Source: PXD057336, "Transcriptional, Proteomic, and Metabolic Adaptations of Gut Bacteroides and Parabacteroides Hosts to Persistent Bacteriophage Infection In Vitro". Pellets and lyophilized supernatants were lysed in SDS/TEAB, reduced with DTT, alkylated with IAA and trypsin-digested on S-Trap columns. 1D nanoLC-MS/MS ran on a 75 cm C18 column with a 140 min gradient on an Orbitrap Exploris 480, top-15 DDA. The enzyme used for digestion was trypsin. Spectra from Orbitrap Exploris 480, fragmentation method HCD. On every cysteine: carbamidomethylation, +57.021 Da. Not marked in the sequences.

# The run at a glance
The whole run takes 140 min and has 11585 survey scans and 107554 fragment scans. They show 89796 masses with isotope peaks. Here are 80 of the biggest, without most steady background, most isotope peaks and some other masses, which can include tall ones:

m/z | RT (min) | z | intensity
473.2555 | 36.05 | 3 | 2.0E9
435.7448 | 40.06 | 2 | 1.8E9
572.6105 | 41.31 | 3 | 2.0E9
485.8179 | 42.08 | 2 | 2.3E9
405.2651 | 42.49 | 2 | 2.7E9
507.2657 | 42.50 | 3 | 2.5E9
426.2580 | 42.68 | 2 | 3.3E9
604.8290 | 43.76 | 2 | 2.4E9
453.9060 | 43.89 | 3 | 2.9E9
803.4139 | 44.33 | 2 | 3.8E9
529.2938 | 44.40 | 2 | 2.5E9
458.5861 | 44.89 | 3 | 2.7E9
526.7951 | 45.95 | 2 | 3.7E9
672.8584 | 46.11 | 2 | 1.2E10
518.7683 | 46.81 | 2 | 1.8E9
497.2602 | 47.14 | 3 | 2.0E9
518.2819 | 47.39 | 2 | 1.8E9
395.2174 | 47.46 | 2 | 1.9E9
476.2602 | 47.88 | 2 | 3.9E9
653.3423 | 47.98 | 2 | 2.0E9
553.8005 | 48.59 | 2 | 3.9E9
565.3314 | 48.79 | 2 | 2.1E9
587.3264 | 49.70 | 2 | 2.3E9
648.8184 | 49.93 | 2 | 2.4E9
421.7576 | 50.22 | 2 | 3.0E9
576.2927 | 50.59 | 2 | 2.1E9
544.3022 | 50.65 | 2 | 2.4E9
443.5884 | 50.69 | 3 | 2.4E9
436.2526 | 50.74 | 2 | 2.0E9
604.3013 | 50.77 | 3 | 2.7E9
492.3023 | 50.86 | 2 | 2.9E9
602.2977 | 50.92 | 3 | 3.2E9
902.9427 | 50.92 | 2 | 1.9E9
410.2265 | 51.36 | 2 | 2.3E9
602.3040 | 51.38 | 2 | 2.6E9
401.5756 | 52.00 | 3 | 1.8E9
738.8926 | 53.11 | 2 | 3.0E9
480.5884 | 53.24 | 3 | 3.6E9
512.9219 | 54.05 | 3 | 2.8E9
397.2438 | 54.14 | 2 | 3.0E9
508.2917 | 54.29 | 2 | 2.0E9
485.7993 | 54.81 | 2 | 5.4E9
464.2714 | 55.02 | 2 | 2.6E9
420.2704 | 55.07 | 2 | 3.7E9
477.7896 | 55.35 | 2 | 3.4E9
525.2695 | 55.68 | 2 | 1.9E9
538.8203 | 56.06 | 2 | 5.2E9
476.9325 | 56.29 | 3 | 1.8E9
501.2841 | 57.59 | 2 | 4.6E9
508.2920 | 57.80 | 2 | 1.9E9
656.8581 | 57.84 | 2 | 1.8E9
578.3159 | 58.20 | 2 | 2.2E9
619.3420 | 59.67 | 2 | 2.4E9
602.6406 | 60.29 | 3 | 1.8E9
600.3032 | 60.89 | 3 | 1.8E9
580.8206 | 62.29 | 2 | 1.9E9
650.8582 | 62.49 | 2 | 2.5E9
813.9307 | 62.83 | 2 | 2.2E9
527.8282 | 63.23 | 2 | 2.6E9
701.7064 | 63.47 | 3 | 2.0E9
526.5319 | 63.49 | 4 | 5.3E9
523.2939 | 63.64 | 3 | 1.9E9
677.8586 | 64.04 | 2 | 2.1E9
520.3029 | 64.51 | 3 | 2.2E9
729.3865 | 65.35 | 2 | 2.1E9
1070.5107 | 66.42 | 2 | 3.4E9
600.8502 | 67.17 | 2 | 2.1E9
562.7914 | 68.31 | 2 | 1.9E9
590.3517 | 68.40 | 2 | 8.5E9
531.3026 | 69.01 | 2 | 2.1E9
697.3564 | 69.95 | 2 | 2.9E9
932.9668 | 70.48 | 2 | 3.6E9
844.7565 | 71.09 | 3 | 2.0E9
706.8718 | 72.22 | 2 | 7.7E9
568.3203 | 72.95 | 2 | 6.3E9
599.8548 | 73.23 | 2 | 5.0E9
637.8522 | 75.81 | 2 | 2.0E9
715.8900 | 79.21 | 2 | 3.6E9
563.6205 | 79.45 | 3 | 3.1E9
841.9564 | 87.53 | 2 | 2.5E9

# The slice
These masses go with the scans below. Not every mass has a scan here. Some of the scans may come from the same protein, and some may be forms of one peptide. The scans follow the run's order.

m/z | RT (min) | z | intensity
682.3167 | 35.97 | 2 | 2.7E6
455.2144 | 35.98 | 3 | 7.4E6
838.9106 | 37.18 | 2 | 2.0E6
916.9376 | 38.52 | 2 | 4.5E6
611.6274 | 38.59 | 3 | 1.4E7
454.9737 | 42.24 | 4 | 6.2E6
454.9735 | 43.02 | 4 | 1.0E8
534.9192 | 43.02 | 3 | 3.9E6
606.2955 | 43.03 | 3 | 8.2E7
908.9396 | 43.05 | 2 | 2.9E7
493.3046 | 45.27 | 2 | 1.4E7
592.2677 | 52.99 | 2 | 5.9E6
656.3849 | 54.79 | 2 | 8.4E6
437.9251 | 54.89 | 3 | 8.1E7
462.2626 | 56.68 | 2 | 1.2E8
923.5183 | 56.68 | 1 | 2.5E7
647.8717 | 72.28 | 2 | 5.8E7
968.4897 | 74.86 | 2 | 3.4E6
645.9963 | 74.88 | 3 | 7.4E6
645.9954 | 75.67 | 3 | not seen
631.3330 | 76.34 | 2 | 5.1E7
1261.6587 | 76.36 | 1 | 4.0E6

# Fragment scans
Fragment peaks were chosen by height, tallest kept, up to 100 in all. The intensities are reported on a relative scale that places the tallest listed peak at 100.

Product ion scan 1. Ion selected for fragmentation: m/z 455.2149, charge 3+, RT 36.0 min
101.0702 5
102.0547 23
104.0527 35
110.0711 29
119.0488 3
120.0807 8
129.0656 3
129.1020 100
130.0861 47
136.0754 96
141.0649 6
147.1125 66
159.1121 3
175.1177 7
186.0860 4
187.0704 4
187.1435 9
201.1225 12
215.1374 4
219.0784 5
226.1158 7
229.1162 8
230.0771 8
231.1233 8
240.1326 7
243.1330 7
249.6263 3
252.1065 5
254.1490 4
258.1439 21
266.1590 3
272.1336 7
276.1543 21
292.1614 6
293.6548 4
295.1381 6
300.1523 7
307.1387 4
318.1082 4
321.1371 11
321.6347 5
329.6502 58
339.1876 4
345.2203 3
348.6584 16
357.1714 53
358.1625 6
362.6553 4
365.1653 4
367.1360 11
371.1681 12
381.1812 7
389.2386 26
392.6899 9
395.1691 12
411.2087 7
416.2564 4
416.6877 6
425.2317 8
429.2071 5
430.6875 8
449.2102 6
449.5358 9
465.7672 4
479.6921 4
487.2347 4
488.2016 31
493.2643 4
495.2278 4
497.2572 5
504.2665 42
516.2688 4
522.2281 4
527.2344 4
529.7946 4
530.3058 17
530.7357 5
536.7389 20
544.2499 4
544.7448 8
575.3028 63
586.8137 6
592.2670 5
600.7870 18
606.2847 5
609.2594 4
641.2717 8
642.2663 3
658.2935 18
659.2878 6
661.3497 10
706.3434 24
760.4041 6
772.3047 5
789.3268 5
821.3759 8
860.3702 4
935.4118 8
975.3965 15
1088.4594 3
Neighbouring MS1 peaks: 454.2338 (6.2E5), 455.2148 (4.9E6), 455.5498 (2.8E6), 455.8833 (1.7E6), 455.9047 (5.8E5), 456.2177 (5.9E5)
Assignment: YKHNDMADLEK
Confidence in the match: high
Assigned peaks: 102.0547 immonium E; 104.0527 immonium M; 110.0711 immonium H; 129.1020 y1-H2O; 130.0861 y1-NH3; 136.0754 immonium Y; 147.1125 y1; 187.0704 internal AD; 201.1225 internal DL-CO; 215.1374 internal LE-CO; 229.1162 internal DL; 230.0771 internal ND; 243.1330 internal LE; 252.1065 internal HN; 258.1439 y2-H2O; 266.1590 internal KH; 272.1336 b4++; 276.1543 y2; 292.1614 b2; 300.1523 internal ADL; 318.1082 internal DMA; 321.1371 b5-NH3++; 329.6502 b5++; 358.1625 y9+++; 367.1360 internal HND; 389.2386 y3; 395.1691 b6++; 411.2087 b3-H2O; 430.6875 b7++; 449.2102 parent-H2O+++; 449.5358 parent-NH3+++; 479.6921 b8-NH3++; 487.2347 y4-NH3; 488.2016 b8++; 495.2278 internal KHND; 504.2665 y4; 536.7389 y9++; 544.7448 b9++; 575.3028 y5; 592.2670 y10-NH3++; 600.7870 y10++; 609.2594 b10++; 641.2717 b5-NH3; 658.2935 b5; 706.3434 y6; 772.3047 b6-NH3; 789.3268 b6; 821.3759 y7; 860.3702 b7; 935.4118 y8; 975.3965 b8

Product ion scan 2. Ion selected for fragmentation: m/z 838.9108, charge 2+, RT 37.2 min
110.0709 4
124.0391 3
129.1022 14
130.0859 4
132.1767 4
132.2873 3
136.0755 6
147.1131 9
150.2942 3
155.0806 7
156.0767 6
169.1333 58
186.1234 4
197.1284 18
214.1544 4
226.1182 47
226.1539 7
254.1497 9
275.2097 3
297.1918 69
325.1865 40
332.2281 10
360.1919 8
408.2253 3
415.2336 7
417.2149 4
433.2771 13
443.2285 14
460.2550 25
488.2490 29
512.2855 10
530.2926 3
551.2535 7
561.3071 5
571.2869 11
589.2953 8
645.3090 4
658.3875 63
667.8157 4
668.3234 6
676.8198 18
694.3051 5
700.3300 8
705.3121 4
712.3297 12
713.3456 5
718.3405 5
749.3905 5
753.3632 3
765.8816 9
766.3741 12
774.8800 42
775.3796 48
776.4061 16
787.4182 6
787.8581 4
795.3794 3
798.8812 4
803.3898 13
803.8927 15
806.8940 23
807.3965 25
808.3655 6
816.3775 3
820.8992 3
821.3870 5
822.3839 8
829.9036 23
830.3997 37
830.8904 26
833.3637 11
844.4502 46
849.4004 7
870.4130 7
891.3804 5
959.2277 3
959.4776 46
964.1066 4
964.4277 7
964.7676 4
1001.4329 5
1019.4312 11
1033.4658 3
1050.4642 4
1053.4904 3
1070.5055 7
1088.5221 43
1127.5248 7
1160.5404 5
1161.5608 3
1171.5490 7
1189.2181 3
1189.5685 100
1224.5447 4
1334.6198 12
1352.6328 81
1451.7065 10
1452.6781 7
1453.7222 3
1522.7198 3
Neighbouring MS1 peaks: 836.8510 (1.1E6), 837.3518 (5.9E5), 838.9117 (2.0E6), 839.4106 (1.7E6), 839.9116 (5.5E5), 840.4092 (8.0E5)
Assignment: unassigned

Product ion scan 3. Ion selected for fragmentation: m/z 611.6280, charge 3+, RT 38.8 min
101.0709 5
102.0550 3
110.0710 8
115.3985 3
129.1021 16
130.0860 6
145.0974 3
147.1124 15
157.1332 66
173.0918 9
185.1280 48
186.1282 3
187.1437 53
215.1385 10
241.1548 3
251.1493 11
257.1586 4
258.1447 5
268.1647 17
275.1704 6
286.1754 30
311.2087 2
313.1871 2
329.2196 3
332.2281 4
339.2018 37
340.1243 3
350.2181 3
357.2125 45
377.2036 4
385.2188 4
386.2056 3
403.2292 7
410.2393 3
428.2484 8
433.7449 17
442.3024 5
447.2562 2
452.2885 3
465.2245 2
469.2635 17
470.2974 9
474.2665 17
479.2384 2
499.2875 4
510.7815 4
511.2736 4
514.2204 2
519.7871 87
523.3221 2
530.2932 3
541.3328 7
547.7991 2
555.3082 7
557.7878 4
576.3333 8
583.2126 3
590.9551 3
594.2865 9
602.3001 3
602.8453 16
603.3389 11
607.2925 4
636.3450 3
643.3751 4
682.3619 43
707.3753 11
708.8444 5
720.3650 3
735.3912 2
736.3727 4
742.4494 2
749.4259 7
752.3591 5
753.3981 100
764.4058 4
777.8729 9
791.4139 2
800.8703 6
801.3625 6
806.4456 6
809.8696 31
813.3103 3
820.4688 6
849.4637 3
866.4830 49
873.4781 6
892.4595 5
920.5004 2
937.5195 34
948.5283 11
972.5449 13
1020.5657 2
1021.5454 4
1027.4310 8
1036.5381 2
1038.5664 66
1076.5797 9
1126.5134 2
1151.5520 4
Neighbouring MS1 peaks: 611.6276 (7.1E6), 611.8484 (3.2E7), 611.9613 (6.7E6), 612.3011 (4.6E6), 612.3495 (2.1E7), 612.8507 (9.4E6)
Assignment: TIDSHQDTEVLM(ox)DGKK
Confidence in the match: high
Assigned peaks: 101.0709 immonium Q; 102.0550 immonium E; 110.0710 immonium H; 129.1021 y1-H2O; 130.0860 y1-NH3; 147.1124 y1; 187.1437 a2; 215.1385 b2; 332.2281 y3; 447.2562 y4; 514.2204 b9++; 530.2932 y5-CH4SO; 594.2865 y5; 643.3751 y6-CH4SO; 707.3753 y6; 708.8444 y12++; 742.4494 y7-CH4SO; 752.3591 y13++; 777.8729 y14-CH4SO++; 800.8703 y14-H2O++; 801.3625 y14-NH3++; 806.4456 y7; 809.8696 y14++; 1027.4310 b9; 1036.5381 y9; 1126.5134 b10; 1151.5520 y10

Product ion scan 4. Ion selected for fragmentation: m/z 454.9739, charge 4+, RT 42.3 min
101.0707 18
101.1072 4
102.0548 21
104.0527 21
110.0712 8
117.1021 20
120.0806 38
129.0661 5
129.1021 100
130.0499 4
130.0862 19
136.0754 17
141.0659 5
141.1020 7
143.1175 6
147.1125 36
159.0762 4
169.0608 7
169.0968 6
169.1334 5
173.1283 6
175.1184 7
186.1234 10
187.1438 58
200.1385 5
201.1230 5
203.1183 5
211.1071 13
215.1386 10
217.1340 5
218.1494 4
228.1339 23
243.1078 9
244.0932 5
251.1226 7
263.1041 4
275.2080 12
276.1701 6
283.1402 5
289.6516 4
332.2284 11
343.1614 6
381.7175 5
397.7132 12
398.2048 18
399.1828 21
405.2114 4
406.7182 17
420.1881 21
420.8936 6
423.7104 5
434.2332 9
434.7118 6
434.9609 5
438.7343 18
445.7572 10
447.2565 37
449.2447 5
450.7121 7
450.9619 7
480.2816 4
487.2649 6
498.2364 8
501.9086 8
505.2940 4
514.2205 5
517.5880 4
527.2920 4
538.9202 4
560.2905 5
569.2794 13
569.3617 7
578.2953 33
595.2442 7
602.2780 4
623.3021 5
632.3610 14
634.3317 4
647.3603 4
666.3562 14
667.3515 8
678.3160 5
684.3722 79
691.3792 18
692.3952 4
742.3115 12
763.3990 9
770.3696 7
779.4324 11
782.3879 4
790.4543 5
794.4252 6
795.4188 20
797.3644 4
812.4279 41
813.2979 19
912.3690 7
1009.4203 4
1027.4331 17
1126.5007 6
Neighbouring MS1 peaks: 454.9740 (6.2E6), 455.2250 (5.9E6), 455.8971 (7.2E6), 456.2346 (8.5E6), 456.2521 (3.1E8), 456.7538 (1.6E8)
Relative to scan 3, this peptide measures about 16.00 Da lighter. Recurring here: that scan's b2, b9, b9++, b10, y1, y3 and y4. Moved by the same mass: scan 3's y5 to 578.2953, y6 to 691.3792, y7 to 790.4543.
Assignment: TIDSHQDTEVLMDGKK
Confidence in the match: high
Assigned peaks: 101.0707 immonium Q; 101.1072 immonium K; 102.0548 immonium E; 104.0527 immonium M; 110.0712 immonium H; 129.1021 y1-H2O; 130.0862 y1-NH3; 147.1125 y1; 187.1438 a2; 215.1386 b2; 275.2080 y2; 289.6516 y5++; 332.2284 y3; 447.2565 y4; 450.7121 parent-NH3++++; 450.9619 parent-NH3++++ isotope; 514.2205 b9++; 560.2905 y5-H2O; 578.2953 y5; 691.3792 y6; 790.4543 y7; 1009.4203 b9-H2O; 1027.4331 b9; 1126.5007 b10
Apparently also in the isolation window: GANVAGFM(ox)K (2+, m/z 455.73): 129.0661 b2; 243.1078 b3; 498.2364 y4; 569.2794 y5; 782.3879 y7

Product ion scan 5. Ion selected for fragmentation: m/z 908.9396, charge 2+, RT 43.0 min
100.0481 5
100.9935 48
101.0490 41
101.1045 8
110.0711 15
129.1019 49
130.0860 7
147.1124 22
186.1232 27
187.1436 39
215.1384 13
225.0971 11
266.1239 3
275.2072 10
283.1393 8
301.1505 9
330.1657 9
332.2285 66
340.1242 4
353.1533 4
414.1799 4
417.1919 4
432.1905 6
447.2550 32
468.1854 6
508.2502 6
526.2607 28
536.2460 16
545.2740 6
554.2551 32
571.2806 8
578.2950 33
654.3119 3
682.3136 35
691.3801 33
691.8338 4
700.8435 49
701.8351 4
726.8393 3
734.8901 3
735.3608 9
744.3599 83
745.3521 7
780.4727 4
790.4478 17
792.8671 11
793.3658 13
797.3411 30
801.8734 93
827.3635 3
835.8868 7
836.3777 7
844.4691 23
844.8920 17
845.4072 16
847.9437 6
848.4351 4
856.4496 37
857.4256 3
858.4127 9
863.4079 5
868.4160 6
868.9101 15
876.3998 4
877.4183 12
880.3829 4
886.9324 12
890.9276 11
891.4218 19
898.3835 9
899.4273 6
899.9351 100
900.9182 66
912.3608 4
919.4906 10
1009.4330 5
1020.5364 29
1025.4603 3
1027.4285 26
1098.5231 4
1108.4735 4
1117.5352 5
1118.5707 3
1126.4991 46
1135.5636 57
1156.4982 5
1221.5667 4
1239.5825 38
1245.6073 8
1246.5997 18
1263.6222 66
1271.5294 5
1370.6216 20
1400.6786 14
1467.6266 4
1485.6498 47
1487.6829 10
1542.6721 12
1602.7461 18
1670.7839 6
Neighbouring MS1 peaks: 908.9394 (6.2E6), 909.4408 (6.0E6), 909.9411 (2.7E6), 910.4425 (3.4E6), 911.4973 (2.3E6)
The same neutral mass as scan 4, in a different charge state. The peaks in common include that scan's b10, y1, y2, y3, y4, y5, y6 and y7.
Assignment: TIDSHQDTEVLMDGKK
Confidence in the match: high
Assigned peaks: 110.0711 immonium H; 129.1019 y1-H2O; 130.0860 y1-NH3; 147.1124 y1; 186.1232 internal GK; 187.1436 a2; 215.1384 b2; 225.0971 internal SH; 266.1239 internal HQ; 275.2072 y2; 301.1505 internal DGK; 330.1657 b3; 332.2285 y3; 340.1242 internal DSH; 353.1533 internal SHQ; 432.1905 internal MDGK; 447.2550 y4; 468.1854 internal DSHQ; 526.2607 a5; 536.2460 b5-H2O; 554.2551 b5; 578.2950 y5; 682.3136 b6; 691.3801 y6; 691.8338 y12-H2O++; 700.8435 y12++; 735.3608 y13-H2O++; 744.3599 y13++; 790.4478 y7; 792.8671 y14-H2O++; 793.3658 y14-NH3++; 797.3411 b7; 801.8734 y14++; 835.8868 b15++; 858.4127 y15++; 880.3829 b8-H2O; 898.3835 b8; 899.9351 parent-H2O++; 919.4906 y8; 1020.5364 y9; 1027.4285 b9; 1126.4991 b10; 1135.5636 y10; 1221.5667 b11-H2O; 1239.5825 b11; 1245.6073 y11-H2O; 1246.5997 y11-NH3; 1263.6222 y11; 1370.6216 b12; 1400.6786 y12; 1467.6266 b13-H2O; 1485.6498 b13; 1542.6721 b14; 1602.7461 y14

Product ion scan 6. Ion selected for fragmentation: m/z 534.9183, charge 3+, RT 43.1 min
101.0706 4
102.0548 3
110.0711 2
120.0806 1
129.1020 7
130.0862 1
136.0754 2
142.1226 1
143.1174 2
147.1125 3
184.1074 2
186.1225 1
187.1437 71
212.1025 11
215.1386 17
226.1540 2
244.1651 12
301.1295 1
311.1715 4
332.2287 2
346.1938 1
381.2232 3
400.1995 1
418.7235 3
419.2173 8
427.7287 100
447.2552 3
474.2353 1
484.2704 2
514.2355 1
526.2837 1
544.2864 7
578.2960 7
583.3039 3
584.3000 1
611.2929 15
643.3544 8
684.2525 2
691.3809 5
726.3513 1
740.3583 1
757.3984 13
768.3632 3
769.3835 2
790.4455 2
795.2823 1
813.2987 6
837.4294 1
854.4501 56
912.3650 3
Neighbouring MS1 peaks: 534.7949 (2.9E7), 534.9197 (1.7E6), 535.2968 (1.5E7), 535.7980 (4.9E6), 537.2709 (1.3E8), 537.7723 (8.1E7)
Against scan 5, the neutral mass is about 214.13 Da lighter. The two peak together, so the shorter may have broken off the longer in the ion source. The peaks in common include scan 5's y1, y3, y4, y5, y6 and y7. Moved by the same mass: scan 5's b8 to 684.2525 (b6 here), b9 to 813.2987 (b7 here), b10 to 912.3650 (b8 here).
Assignment: DSHQDTEVLMDGKK
Confidence in the match: fairly high
Assigned peaks: 101.0706 immonium Q; 102.0548 immonium E; 110.0711 immonium H; 129.1020 y1-H2O; 130.0862 y1-NH3; 147.1125 y1; 332.2287 y3; 346.1938 y6++; 447.2552 y4; 578.2960 y5; 684.2525 b6; 691.3809 y6; 790.4455 y7; 795.2823 b7-H2O; 813.2987 b7; 912.3650 b8

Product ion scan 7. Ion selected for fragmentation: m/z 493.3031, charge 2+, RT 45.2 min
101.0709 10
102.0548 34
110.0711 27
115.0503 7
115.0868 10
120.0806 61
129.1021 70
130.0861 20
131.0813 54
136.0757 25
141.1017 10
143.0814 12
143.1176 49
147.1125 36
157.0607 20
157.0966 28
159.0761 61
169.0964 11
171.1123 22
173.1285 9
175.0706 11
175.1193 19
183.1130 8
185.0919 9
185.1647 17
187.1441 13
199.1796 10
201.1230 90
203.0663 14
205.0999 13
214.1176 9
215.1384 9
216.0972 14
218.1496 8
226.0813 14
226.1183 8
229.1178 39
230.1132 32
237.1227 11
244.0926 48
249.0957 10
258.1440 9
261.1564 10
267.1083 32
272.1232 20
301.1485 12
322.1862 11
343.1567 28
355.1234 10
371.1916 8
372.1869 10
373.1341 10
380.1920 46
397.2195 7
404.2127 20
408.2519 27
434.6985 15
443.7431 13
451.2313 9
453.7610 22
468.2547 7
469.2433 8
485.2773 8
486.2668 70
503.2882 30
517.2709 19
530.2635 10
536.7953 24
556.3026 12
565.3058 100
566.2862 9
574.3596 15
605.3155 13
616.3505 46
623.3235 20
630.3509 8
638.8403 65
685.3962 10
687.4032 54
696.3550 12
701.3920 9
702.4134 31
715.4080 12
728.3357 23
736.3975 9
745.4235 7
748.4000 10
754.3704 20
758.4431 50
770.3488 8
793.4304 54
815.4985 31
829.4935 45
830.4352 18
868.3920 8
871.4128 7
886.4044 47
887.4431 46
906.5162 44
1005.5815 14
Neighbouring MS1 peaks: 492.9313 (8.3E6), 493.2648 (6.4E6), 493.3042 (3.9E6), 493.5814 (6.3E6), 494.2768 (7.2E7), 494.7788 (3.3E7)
Assignment: GLLQDKLAK
Confidence in the match: fairly high
Assigned peaks: 101.0709 immonium Q; 129.1021 y1-H2O; 130.0861 y1-NH3; 143.1176 a2; 147.1125 y1; 171.1123 b2; 201.1230 y2-NH3; 218.1496 y2; 408.2519 y7++; 574.3596 y5; 702.4134 y6; 815.4985 y7
Apparently also in the isolation window: VENEVIGIHPQNK (3+, m/z 492.93): 229.1178 b2; 261.1564 y2; 486.2668 y4; 623.3235 y5; 793.4304 y7; 906.5162 y8; 1005.5815 y9

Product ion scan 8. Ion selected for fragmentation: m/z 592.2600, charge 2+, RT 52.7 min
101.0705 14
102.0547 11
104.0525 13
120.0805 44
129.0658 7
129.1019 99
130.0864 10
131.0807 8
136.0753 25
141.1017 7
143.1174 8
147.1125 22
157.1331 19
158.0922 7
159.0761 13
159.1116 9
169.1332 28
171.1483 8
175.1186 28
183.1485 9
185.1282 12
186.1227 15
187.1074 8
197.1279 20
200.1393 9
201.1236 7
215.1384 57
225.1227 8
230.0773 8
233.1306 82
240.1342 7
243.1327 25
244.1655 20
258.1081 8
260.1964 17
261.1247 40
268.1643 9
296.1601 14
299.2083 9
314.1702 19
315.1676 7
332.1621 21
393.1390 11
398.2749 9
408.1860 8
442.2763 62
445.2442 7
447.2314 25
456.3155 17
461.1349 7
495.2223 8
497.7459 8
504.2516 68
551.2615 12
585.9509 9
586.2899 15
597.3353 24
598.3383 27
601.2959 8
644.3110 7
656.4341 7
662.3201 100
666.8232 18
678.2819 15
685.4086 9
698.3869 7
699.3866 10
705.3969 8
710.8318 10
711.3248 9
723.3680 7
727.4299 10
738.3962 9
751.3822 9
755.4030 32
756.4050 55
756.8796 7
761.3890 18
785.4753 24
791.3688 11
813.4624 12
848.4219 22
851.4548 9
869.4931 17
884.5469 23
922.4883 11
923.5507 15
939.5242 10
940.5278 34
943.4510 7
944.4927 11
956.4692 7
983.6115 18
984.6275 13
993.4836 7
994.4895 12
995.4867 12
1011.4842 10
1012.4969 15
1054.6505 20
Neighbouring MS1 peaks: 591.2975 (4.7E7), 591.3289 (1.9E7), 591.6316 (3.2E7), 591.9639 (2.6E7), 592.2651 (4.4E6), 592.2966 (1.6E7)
Assignment: NDYIICDDR
Confidence in the match: very low
Assigned peaks: 136.0753 immonium Y; 158.0922 y1-NH3; 175.1186 y1; 230.0773 b2; 393.1390 b3; 601.2959 b5-H2O; 678.2819 y5; 791.3688 y6
Apparently also in the isolation window: KAVVEVTPVLK (2+, m/z 591.88): 147.1125 y1; 200.1393 b2; 260.1964 y2; 299.2083 b3; 398.2749 b4; 456.3155 y4; 656.4341 y6; 727.4299 b7; 785.4753 y7; 884.5469 y8; 923.5507 b9; 983.6115 y9; 1054.6505 y10

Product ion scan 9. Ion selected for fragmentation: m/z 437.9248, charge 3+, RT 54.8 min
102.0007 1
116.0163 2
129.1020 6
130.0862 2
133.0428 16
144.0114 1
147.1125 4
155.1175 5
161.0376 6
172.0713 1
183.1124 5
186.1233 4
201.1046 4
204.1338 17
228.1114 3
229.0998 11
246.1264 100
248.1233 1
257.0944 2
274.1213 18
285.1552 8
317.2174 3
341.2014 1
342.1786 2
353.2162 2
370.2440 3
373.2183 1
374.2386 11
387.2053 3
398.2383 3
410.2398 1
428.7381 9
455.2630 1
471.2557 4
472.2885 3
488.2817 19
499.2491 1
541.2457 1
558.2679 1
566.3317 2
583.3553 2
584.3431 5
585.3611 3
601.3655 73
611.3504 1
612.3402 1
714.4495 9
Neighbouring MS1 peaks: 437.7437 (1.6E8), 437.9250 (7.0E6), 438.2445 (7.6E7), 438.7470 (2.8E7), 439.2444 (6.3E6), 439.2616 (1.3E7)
Assignment: QLKDEILVTPR
Confidence in the match: medium
Not ruled out: RPTLLDVEALGK [very low]
The fragments do not clearly separate these candidates.
Assigned peaks, assuming the first: 353.2162 b3-NH3; 370.2440 b3; 373.2183 y3; 455.2630 y4-NH3; 472.2885 y4; 583.3553 y10-H2O++; 585.3611 y5
Apparently also in the isolation window: CILNGLGK (2+, m/z 437.74): 147.1125 y1; 204.1338 y2; 274.1213 b2; 317.2174 y3; 374.2386 y4; 387.2053 b3; 488.2817 y5; 558.2679 b5; 601.3655 y6; 714.4495 y7

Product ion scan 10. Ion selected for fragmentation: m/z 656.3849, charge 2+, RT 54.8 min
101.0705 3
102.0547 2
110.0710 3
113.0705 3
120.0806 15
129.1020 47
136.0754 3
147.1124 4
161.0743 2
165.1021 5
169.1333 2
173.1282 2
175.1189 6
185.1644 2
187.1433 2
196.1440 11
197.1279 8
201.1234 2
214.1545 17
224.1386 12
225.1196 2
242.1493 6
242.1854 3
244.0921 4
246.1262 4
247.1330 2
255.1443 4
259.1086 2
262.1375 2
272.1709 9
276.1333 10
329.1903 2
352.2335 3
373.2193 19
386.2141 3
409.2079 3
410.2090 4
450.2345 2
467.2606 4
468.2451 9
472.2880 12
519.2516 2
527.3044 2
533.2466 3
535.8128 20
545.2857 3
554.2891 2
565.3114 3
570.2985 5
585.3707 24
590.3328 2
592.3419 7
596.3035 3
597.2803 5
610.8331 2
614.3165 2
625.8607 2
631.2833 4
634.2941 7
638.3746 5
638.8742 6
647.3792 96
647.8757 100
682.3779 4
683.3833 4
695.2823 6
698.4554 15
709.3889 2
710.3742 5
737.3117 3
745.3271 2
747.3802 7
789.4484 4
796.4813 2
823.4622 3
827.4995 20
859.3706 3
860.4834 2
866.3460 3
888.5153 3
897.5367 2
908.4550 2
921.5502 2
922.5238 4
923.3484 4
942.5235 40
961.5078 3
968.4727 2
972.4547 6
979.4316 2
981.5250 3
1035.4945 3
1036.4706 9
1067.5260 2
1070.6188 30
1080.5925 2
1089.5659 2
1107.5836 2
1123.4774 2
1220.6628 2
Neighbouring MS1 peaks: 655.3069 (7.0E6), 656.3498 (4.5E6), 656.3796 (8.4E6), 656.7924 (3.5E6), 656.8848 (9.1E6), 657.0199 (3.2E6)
Assignment: QLKDEILVTPR
Confidence in the match: high
Assigned peaks: 101.0705 a1; 102.0547 immonium E; 173.1282 internal VT-CO; 175.1189 y1; 201.1234 internal VT; 214.1545 a2; 224.1386 b2-H2O; 242.1493 b2; 255.1443 y2-NH3; 272.1709 y2; 352.2335 b3-H2O; 373.2193 y3; 467.2606 b4-H2O; 468.2451 b4-NH3; 472.2880 y4; 527.3044 y9-NH3++; 535.8128 y9++; 585.3707 y5; 596.3035 b5-H2O; 614.3165 b5; 647.3792 parent-H2O++; 647.8757 parent-NH3++; 698.4554 y6; 709.3889 b6-H2O; 710.3742 b6-NH3; 823.4622 b7-NH3; 827.4995 y7; 922.5238 b8-NH3; 942.5235 y8; 1070.6188 y9
Apparently also in the isolation window: LKDAHPGSTVTILTM(ox)GPGR (3+, m/z 656.35): 242.1854 b2; 329.1903 y3; 386.2141 y4; 533.2466 y5; 565.3114 b5; 634.2941 y6; 747.3802 y7; 961.5078 y9; 1107.5836 b11; 1220.6628 b12

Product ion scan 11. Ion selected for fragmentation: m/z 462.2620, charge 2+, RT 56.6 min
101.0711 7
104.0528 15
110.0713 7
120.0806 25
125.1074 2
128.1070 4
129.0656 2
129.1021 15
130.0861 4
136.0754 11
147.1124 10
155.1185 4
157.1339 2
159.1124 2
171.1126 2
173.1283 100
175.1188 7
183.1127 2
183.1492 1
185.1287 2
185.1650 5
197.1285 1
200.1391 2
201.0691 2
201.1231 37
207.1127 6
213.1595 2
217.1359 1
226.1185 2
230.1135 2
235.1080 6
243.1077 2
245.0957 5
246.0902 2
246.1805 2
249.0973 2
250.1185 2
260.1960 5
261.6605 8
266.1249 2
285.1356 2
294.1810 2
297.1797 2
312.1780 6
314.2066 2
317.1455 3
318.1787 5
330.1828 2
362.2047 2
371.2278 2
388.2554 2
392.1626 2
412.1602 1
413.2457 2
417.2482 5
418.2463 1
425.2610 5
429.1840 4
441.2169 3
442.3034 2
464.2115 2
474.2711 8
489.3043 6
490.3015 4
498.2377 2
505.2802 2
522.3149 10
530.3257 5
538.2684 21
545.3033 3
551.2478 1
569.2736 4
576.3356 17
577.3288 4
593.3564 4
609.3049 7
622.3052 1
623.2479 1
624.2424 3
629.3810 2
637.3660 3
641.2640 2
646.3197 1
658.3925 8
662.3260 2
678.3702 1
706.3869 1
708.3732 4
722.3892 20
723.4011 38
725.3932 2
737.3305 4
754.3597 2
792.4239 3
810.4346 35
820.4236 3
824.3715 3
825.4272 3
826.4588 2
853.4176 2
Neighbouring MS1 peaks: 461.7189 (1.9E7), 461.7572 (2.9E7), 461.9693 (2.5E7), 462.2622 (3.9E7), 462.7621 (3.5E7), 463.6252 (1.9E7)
Assignment: LSFSTQLK
Confidence in the match: high
Assigned peaks: 101.0711 immonium Q; 120.0806 immonium F; 129.1021 y1-H2O; 130.0861 y1-NH3; 147.1124 y1; 173.1283 a2; 183.1127 b2-H2O; 201.1231 b2; 207.1127 internal SF-CO; 230.1135 internal TQ; 235.1080 internal SF; 260.1960 y2; 317.1455 internal STQ; 330.1828 b3-H2O; 362.2047 y6++; 371.2278 y3-NH3; 388.2554 y3; 464.2115 internal FSTQ; 489.3043 y4; 576.3356 y5; 646.3197 b6-H2O; 723.4011 y6; 792.4239 y7-H2O; 810.4346 y7
Apparently also in the isolation window: QHYPDIVIVGNK (3+, m/z 461.59): 266.1249 b2; 318.1787 y3; 417.2482 y4; 429.1840 b3; 530.3257 y5; 641.2640 b5; 853.4176 b7

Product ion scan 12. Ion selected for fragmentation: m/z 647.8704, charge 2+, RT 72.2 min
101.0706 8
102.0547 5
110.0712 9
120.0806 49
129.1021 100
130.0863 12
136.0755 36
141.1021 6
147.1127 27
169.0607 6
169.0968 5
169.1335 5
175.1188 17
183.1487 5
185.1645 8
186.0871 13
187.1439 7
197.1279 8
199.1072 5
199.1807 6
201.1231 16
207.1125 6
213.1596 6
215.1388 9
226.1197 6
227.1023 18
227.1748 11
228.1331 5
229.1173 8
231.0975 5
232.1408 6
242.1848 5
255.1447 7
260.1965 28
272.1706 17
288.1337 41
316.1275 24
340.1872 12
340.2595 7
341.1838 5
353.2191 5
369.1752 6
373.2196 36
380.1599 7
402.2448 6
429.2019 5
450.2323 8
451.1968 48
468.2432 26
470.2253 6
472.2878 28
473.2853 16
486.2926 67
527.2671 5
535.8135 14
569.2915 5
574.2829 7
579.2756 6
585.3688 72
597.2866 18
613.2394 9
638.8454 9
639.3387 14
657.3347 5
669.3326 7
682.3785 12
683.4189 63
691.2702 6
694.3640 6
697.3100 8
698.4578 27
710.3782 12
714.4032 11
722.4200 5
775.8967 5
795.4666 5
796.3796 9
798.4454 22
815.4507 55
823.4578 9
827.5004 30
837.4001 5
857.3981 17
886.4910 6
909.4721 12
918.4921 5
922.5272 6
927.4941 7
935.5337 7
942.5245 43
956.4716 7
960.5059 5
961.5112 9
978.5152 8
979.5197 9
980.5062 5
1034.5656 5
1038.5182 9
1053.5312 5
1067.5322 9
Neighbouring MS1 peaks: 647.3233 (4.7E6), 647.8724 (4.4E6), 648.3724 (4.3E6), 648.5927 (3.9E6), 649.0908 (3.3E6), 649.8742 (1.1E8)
Compared with scan 10, this peptide measures about 17.03 Da lighter. The peaks in common include that scan's y2, y3, y4, y5, y6, y7, y8 and y9++. Shifted by that mass: that scan's b5 to 597.2866.
Assignment: (pyro)-QLKDEILVTPR
Confidence in the match: high
Assigned peaks: 101.0706 immonium Q; 102.0547 immonium E; 175.1188 y1; 197.1279 a2; 207.1125 b2-H2O; 255.1447 y2-NH3; 272.1706 y2; 353.2191 b3; 373.2196 y3; 450.2323 b4-H2O; 468.2432 b4; 472.2878 y4; 535.8135 y9++; 569.2915 a5; 579.2756 b5-H2O; 585.3688 y5; 597.2866 b5; 682.3785 a6; 698.4578 y6; 710.3782 b6; 795.4666 a7; 823.4578 b7; 827.5004 y7; 922.5272 b8; 942.5245 y8

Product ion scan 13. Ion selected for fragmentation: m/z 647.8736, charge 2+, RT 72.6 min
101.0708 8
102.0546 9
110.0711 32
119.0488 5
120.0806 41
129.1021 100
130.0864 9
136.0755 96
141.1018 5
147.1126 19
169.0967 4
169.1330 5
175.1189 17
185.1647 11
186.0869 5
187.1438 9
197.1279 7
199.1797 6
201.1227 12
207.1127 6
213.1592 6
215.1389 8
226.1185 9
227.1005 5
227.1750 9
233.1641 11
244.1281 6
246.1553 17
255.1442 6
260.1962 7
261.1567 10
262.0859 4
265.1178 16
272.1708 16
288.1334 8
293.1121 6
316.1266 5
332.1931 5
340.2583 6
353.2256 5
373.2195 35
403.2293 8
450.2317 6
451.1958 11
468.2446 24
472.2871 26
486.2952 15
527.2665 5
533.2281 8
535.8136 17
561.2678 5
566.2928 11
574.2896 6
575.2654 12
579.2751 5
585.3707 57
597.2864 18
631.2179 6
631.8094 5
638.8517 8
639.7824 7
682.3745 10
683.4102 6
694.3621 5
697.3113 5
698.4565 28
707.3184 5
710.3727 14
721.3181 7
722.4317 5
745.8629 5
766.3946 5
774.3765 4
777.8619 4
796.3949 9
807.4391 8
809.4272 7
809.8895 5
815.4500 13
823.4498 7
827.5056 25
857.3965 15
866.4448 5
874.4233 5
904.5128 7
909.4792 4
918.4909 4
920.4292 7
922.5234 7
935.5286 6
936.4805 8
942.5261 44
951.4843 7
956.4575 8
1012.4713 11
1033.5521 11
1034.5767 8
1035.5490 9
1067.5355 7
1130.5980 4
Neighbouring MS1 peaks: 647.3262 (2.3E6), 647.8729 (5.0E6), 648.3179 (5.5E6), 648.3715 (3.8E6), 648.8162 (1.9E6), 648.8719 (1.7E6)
Same precursor as scan 12 and at about the same time. Shared peaks include that scan's y2, y3, y4, y5, y6, y7, y8 and y9++.
Assignment: (pyro)-QLKDEILVTPR
Confidence in the match: high
Assigned peaks: 101.0708 immonium Q; 102.0546 immonium E; 175.1189 y1; 197.1279 a2; 207.1127 b2-H2O; 255.1442 y2-NH3; 272.1708 y2; 373.2195 y3; 403.2293 b7-H2O++; 450.2317 b4-H2O; 468.2446 b4; 472.2871 y4; 535.8136 y9++; 579.2751 b5-H2O; 585.3707 y5; 597.2864 b5; 682.3745 a6; 698.4565 y6; 710.3727 b6; 823.4498 b7; 827.5056 y7; 904.5128 b8-H2O; 922.5234 b8; 942.5261 y8
Apparently also in the isolation window: YEDGNRTPLEEHLVEGALYAANK (4+, m/z 648.07): 147.1126 y1; 261.1567 y2; 293.1121 b2; 332.1931 y3; 566.2928 y5; 807.4391 y8; 936.4805 y9; 1035.5490 y10

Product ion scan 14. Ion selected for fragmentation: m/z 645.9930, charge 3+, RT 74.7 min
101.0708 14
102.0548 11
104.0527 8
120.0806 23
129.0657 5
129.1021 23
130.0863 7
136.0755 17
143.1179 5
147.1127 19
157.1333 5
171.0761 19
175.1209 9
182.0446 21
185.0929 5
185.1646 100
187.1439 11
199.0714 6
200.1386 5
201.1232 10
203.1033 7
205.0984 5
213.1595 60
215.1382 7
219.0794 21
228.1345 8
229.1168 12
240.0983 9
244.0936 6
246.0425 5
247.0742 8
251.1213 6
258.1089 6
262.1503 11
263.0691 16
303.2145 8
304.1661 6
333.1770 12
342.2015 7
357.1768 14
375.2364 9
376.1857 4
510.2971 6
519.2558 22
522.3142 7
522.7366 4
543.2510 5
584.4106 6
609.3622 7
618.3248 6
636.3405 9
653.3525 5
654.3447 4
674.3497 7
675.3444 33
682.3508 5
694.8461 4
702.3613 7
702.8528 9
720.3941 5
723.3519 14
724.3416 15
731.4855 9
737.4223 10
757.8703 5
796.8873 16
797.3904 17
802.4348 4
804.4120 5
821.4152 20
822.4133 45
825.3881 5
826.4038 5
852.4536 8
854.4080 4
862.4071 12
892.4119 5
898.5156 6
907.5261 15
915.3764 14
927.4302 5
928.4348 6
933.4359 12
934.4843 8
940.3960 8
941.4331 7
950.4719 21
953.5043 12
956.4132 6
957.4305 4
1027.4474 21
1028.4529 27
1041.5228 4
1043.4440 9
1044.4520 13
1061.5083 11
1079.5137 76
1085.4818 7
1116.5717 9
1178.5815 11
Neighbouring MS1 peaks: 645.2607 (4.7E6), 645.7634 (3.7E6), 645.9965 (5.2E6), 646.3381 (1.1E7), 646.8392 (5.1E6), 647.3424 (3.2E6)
Assignment: VLMFGSNAYTGLTYDKR
Confidence in the match: high
Assigned peaks: 104.0527 immonium M; 120.0806 immonium F; 136.0755 immonium Y; 175.1209 y1; 185.1646 a2; 213.1595 b2; 303.2145 y2; 682.3508 y5; 694.8461 y12++; 723.3519 y13++; 796.8873 y14++; 797.3904 y14++ isotope; 852.4536 y7; 862.4071 y15++; 953.5043 y8; 1116.5717 y9
Apparently also in the isolation window: LVEQFGVWGEK (2+, m/z 646.34): 147.1127 y1; 333.1770 y3; 342.2015 b3; 519.2558 y4; 618.3248 y5; 674.3497 b6; 675.3444 y6; 822.4133 y7; 950.4719 y8; 1079.5137 y9; 1178.5815 y10

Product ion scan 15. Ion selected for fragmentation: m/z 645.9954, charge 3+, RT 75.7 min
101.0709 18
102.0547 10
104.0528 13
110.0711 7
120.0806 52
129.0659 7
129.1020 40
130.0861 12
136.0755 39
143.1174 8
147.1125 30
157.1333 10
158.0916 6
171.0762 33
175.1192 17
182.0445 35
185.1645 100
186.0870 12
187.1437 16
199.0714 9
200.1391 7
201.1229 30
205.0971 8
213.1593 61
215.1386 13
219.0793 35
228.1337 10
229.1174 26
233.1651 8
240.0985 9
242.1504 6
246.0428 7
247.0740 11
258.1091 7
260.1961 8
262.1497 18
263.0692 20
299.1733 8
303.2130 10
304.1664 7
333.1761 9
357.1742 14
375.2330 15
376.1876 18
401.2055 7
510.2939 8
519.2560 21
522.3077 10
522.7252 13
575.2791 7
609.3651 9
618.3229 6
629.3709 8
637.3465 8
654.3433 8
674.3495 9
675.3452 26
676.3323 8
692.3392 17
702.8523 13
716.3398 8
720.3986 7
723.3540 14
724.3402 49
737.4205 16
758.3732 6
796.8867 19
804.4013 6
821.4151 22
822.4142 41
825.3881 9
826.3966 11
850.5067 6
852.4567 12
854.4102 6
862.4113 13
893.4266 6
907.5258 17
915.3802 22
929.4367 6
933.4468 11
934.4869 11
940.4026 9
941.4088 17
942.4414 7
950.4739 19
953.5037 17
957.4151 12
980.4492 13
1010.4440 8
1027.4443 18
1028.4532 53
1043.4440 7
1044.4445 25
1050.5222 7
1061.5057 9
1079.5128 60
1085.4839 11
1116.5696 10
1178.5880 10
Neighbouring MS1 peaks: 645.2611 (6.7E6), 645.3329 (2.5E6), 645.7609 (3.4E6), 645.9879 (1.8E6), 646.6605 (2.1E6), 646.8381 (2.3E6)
The same precursor as scan 14. Recurring here: scan 14's y1, y2, y7, y8, y9, y13++, y14++ and y15++.
Assignment: VLMFGSNAYTGLTYDKR
Confidence in the match: high
Assigned peaks: 104.0528 immonium M; 120.0806 immonium F; 136.0755 immonium Y; 158.0916 y1-NH3; 175.1192 y1; 185.1645 a2; 213.1593 b2; 303.2130 y2; 575.2791 y15+++; 723.3540 y13++; 796.8867 y14++; 852.4567 y7; 862.4113 y15++; 953.5037 y8; 1116.5696 y9
Apparently also in the isolation window: LVEQFGVWGEK (2+, m/z 646.34): 147.1125 y1; 333.1761 y3; 519.2560 y4; 618.3229 y5; 674.3495 b6; 675.3452 y6; 822.4142 y7; 950.4739 y8; 1079.5128 y9; 1178.5880 y10

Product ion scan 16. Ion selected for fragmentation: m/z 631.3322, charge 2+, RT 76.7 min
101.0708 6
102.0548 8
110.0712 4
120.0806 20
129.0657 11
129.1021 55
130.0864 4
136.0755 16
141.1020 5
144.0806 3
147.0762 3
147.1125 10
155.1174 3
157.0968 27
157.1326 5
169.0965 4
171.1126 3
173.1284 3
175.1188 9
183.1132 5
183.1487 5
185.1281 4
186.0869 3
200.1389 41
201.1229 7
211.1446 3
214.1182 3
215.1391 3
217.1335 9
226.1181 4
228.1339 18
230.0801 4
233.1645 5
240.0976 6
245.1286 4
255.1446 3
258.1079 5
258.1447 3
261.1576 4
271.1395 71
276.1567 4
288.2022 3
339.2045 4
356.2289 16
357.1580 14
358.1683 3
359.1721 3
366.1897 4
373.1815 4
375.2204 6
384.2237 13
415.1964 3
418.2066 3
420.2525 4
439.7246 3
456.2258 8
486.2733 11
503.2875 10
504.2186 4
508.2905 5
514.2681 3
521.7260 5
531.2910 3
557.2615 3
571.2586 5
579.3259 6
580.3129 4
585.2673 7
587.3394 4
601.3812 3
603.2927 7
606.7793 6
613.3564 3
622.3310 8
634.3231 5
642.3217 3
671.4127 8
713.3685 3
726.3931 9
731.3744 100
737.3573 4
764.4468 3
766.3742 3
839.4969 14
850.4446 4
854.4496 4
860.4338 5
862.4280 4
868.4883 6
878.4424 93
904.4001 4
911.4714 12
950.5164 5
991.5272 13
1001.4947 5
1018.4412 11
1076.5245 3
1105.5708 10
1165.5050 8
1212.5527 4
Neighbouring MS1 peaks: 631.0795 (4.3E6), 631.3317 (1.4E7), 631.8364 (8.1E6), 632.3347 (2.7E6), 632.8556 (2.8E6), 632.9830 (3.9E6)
Assignment: GVNIFPMQVEK
Confidence in the match: high
Assigned peaks: 101.0708 immonium Q; 102.0548 immonium E; 120.0806 immonium F; 129.1021 a2; 130.0864 y1-NH3; 147.1125 y1; 157.0968 b2; 200.1389 internal NI-CO; 214.1182 internal VN; 217.1335 internal FP-CO; 228.1339 internal NI; 233.1645 internal IF-CO; 245.1286 internal FP; 258.1447 y2-H2O; 261.1576 internal IF; 271.1395 b3; 276.1567 y2; 356.2289 a4; 357.1580 internal PMQ; 359.1721 internal MQV; 366.1897 y6++; 375.2204 y3; 384.2237 b4; 439.7246 y7++; 456.2258 internal PMQV; 514.2681 b5-NH3; 531.2910 b5; 585.2673 internal PMQVE; 622.3310 parent-H2O++; 634.3231 y5; 713.3685 y6-H2O; 731.3744 y6; 860.4338 y7-H2O; 878.4424 y7; 991.5272 y8; 1105.5708 y9
Apparently also in the isolation window: KVVVAEQNLGQFAGYLR (3+, m/z 631.35): 175.1188 y1; 288.2022 y2; 508.2905 y4; 579.3259 y5; 726.3931 y6; 854.4496 y7; 868.4883 b8; 911.4714 y8

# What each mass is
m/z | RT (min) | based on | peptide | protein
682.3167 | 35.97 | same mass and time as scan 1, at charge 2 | YKHNDMADLEK | Aminotransferase class I/II-fold pyridoxal phosphate-dependent enzyme (A0A139KR80)
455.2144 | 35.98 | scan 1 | YKHNDMADLEK | Aminotransferase class I/II-fold pyridoxal phosphate-dependent enzyme (A0A139KR80)
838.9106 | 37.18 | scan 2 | not assigned | -
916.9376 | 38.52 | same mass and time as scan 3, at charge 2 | TIDSHQDTEVLM(ox)DGKK | Aminotransferase class I/II-fold pyridoxal phosphate-dependent enzyme (A0A139KR80)
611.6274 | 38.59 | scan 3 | TIDSHQDTEVLM(ox)DGKK | Aminotransferase class I/II-fold pyridoxal phosphate-dependent enzyme (A0A139KR80)
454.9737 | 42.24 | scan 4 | TIDSHQDTEVLMDGKK | Aminotransferase class I/II-fold pyridoxal phosphate-dependent enzyme (A0A139KR80)
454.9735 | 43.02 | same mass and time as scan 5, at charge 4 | TIDSHQDTEVLMDGKK | Aminotransferase class I/II-fold pyridoxal phosphate-dependent enzyme (A0A139KR80)
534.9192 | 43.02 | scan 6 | DSHQDTEVLMDGKK | Aminotransferase class I/II-fold pyridoxal phosphate-dependent enzyme (A0A139KR80)
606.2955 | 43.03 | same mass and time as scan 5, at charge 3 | TIDSHQDTEVLMDGKK | Aminotransferase class I/II-fold pyridoxal phosphate-dependent enzyme (A0A139KR80)
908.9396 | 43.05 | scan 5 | TIDSHQDTEVLMDGKK | Aminotransferase class I/II-fold pyridoxal phosphate-dependent enzyme (A0A139KR80)
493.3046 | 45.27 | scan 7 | GLLQDKLAK | Aminotransferase class I/II-fold pyridoxal phosphate-dependent enzyme (A0A139KR80)
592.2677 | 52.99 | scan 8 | NDYIICDDR (only a guess) | Aminotransferase class I/II-fold pyridoxal phosphate-dependent enzyme (A0A139KR80), if the peptide is right
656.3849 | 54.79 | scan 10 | QLKDEILVTPR | Phenylacetate-coenzyme A ligase (A0AAQ0RTL8)
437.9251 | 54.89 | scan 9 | QLKDEILVTPR (uncertain) | Phenylacetate-coenzyme A ligase (A0AAQ0RTL8), if the peptide is right
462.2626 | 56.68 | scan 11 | LSFSTQLK | Aminotransferase class I/II-fold pyridoxal phosphate-dependent enzyme (A0A139KR80)
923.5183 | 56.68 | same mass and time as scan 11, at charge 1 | LSFSTQLK | Aminotransferase class I/II-fold pyridoxal phosphate-dependent enzyme (A0A139KR80)
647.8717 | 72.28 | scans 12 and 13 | (pyro)-QLKDEILVTPR | Phenylacetate-coenzyme A ligase (A0AAQ0RTL8)
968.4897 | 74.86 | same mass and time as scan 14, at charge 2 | VLMFGSNAYTGLTYDKR | Aminotransferase class I/II-fold pyridoxal phosphate-dependent enzyme (A0A139KR80)
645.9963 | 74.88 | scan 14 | VLMFGSNAYTGLTYDKR | Aminotransferase class I/II-fold pyridoxal phosphate-dependent enzyme (A0A139KR80)
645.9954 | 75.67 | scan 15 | VLMFGSNAYTGLTYDKR | Aminotransferase class I/II-fold pyridoxal phosphate-dependent enzyme (A0A139KR80)
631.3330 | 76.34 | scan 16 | GVNIFPMQVEK | Phenylacetate-coenzyme A ligase (A0AAQ0RTL8)
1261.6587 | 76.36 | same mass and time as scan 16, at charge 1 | GVNIFPMQVEK | Phenylacetate-coenzyme A ligase (A0AAQ0RTL8)

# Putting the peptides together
- Scans 1, 3, 4, 5, 6, 7, 11, 14 and 15: 6 peptides of Aminotransferase class I/II-fold pyridoxal phosphate-dependent enzyme (DW712_12565, A0A139KR80, Bacteroides intestinalis). These scans cover residues 2-10, 28-60 and 145-163 of its 395 residues. Scan 8 may belong here too.
- Scans 10, 12, 13 and 16: 2 peptides of Phenylacetate-coenzyme A ligase (DWX27_06600, A0AAQ0RTL8, Bacteroides intestinalis). These scans cover residues 337-347 and 399-409 of its 435 residues. Scan 9 may belong here too.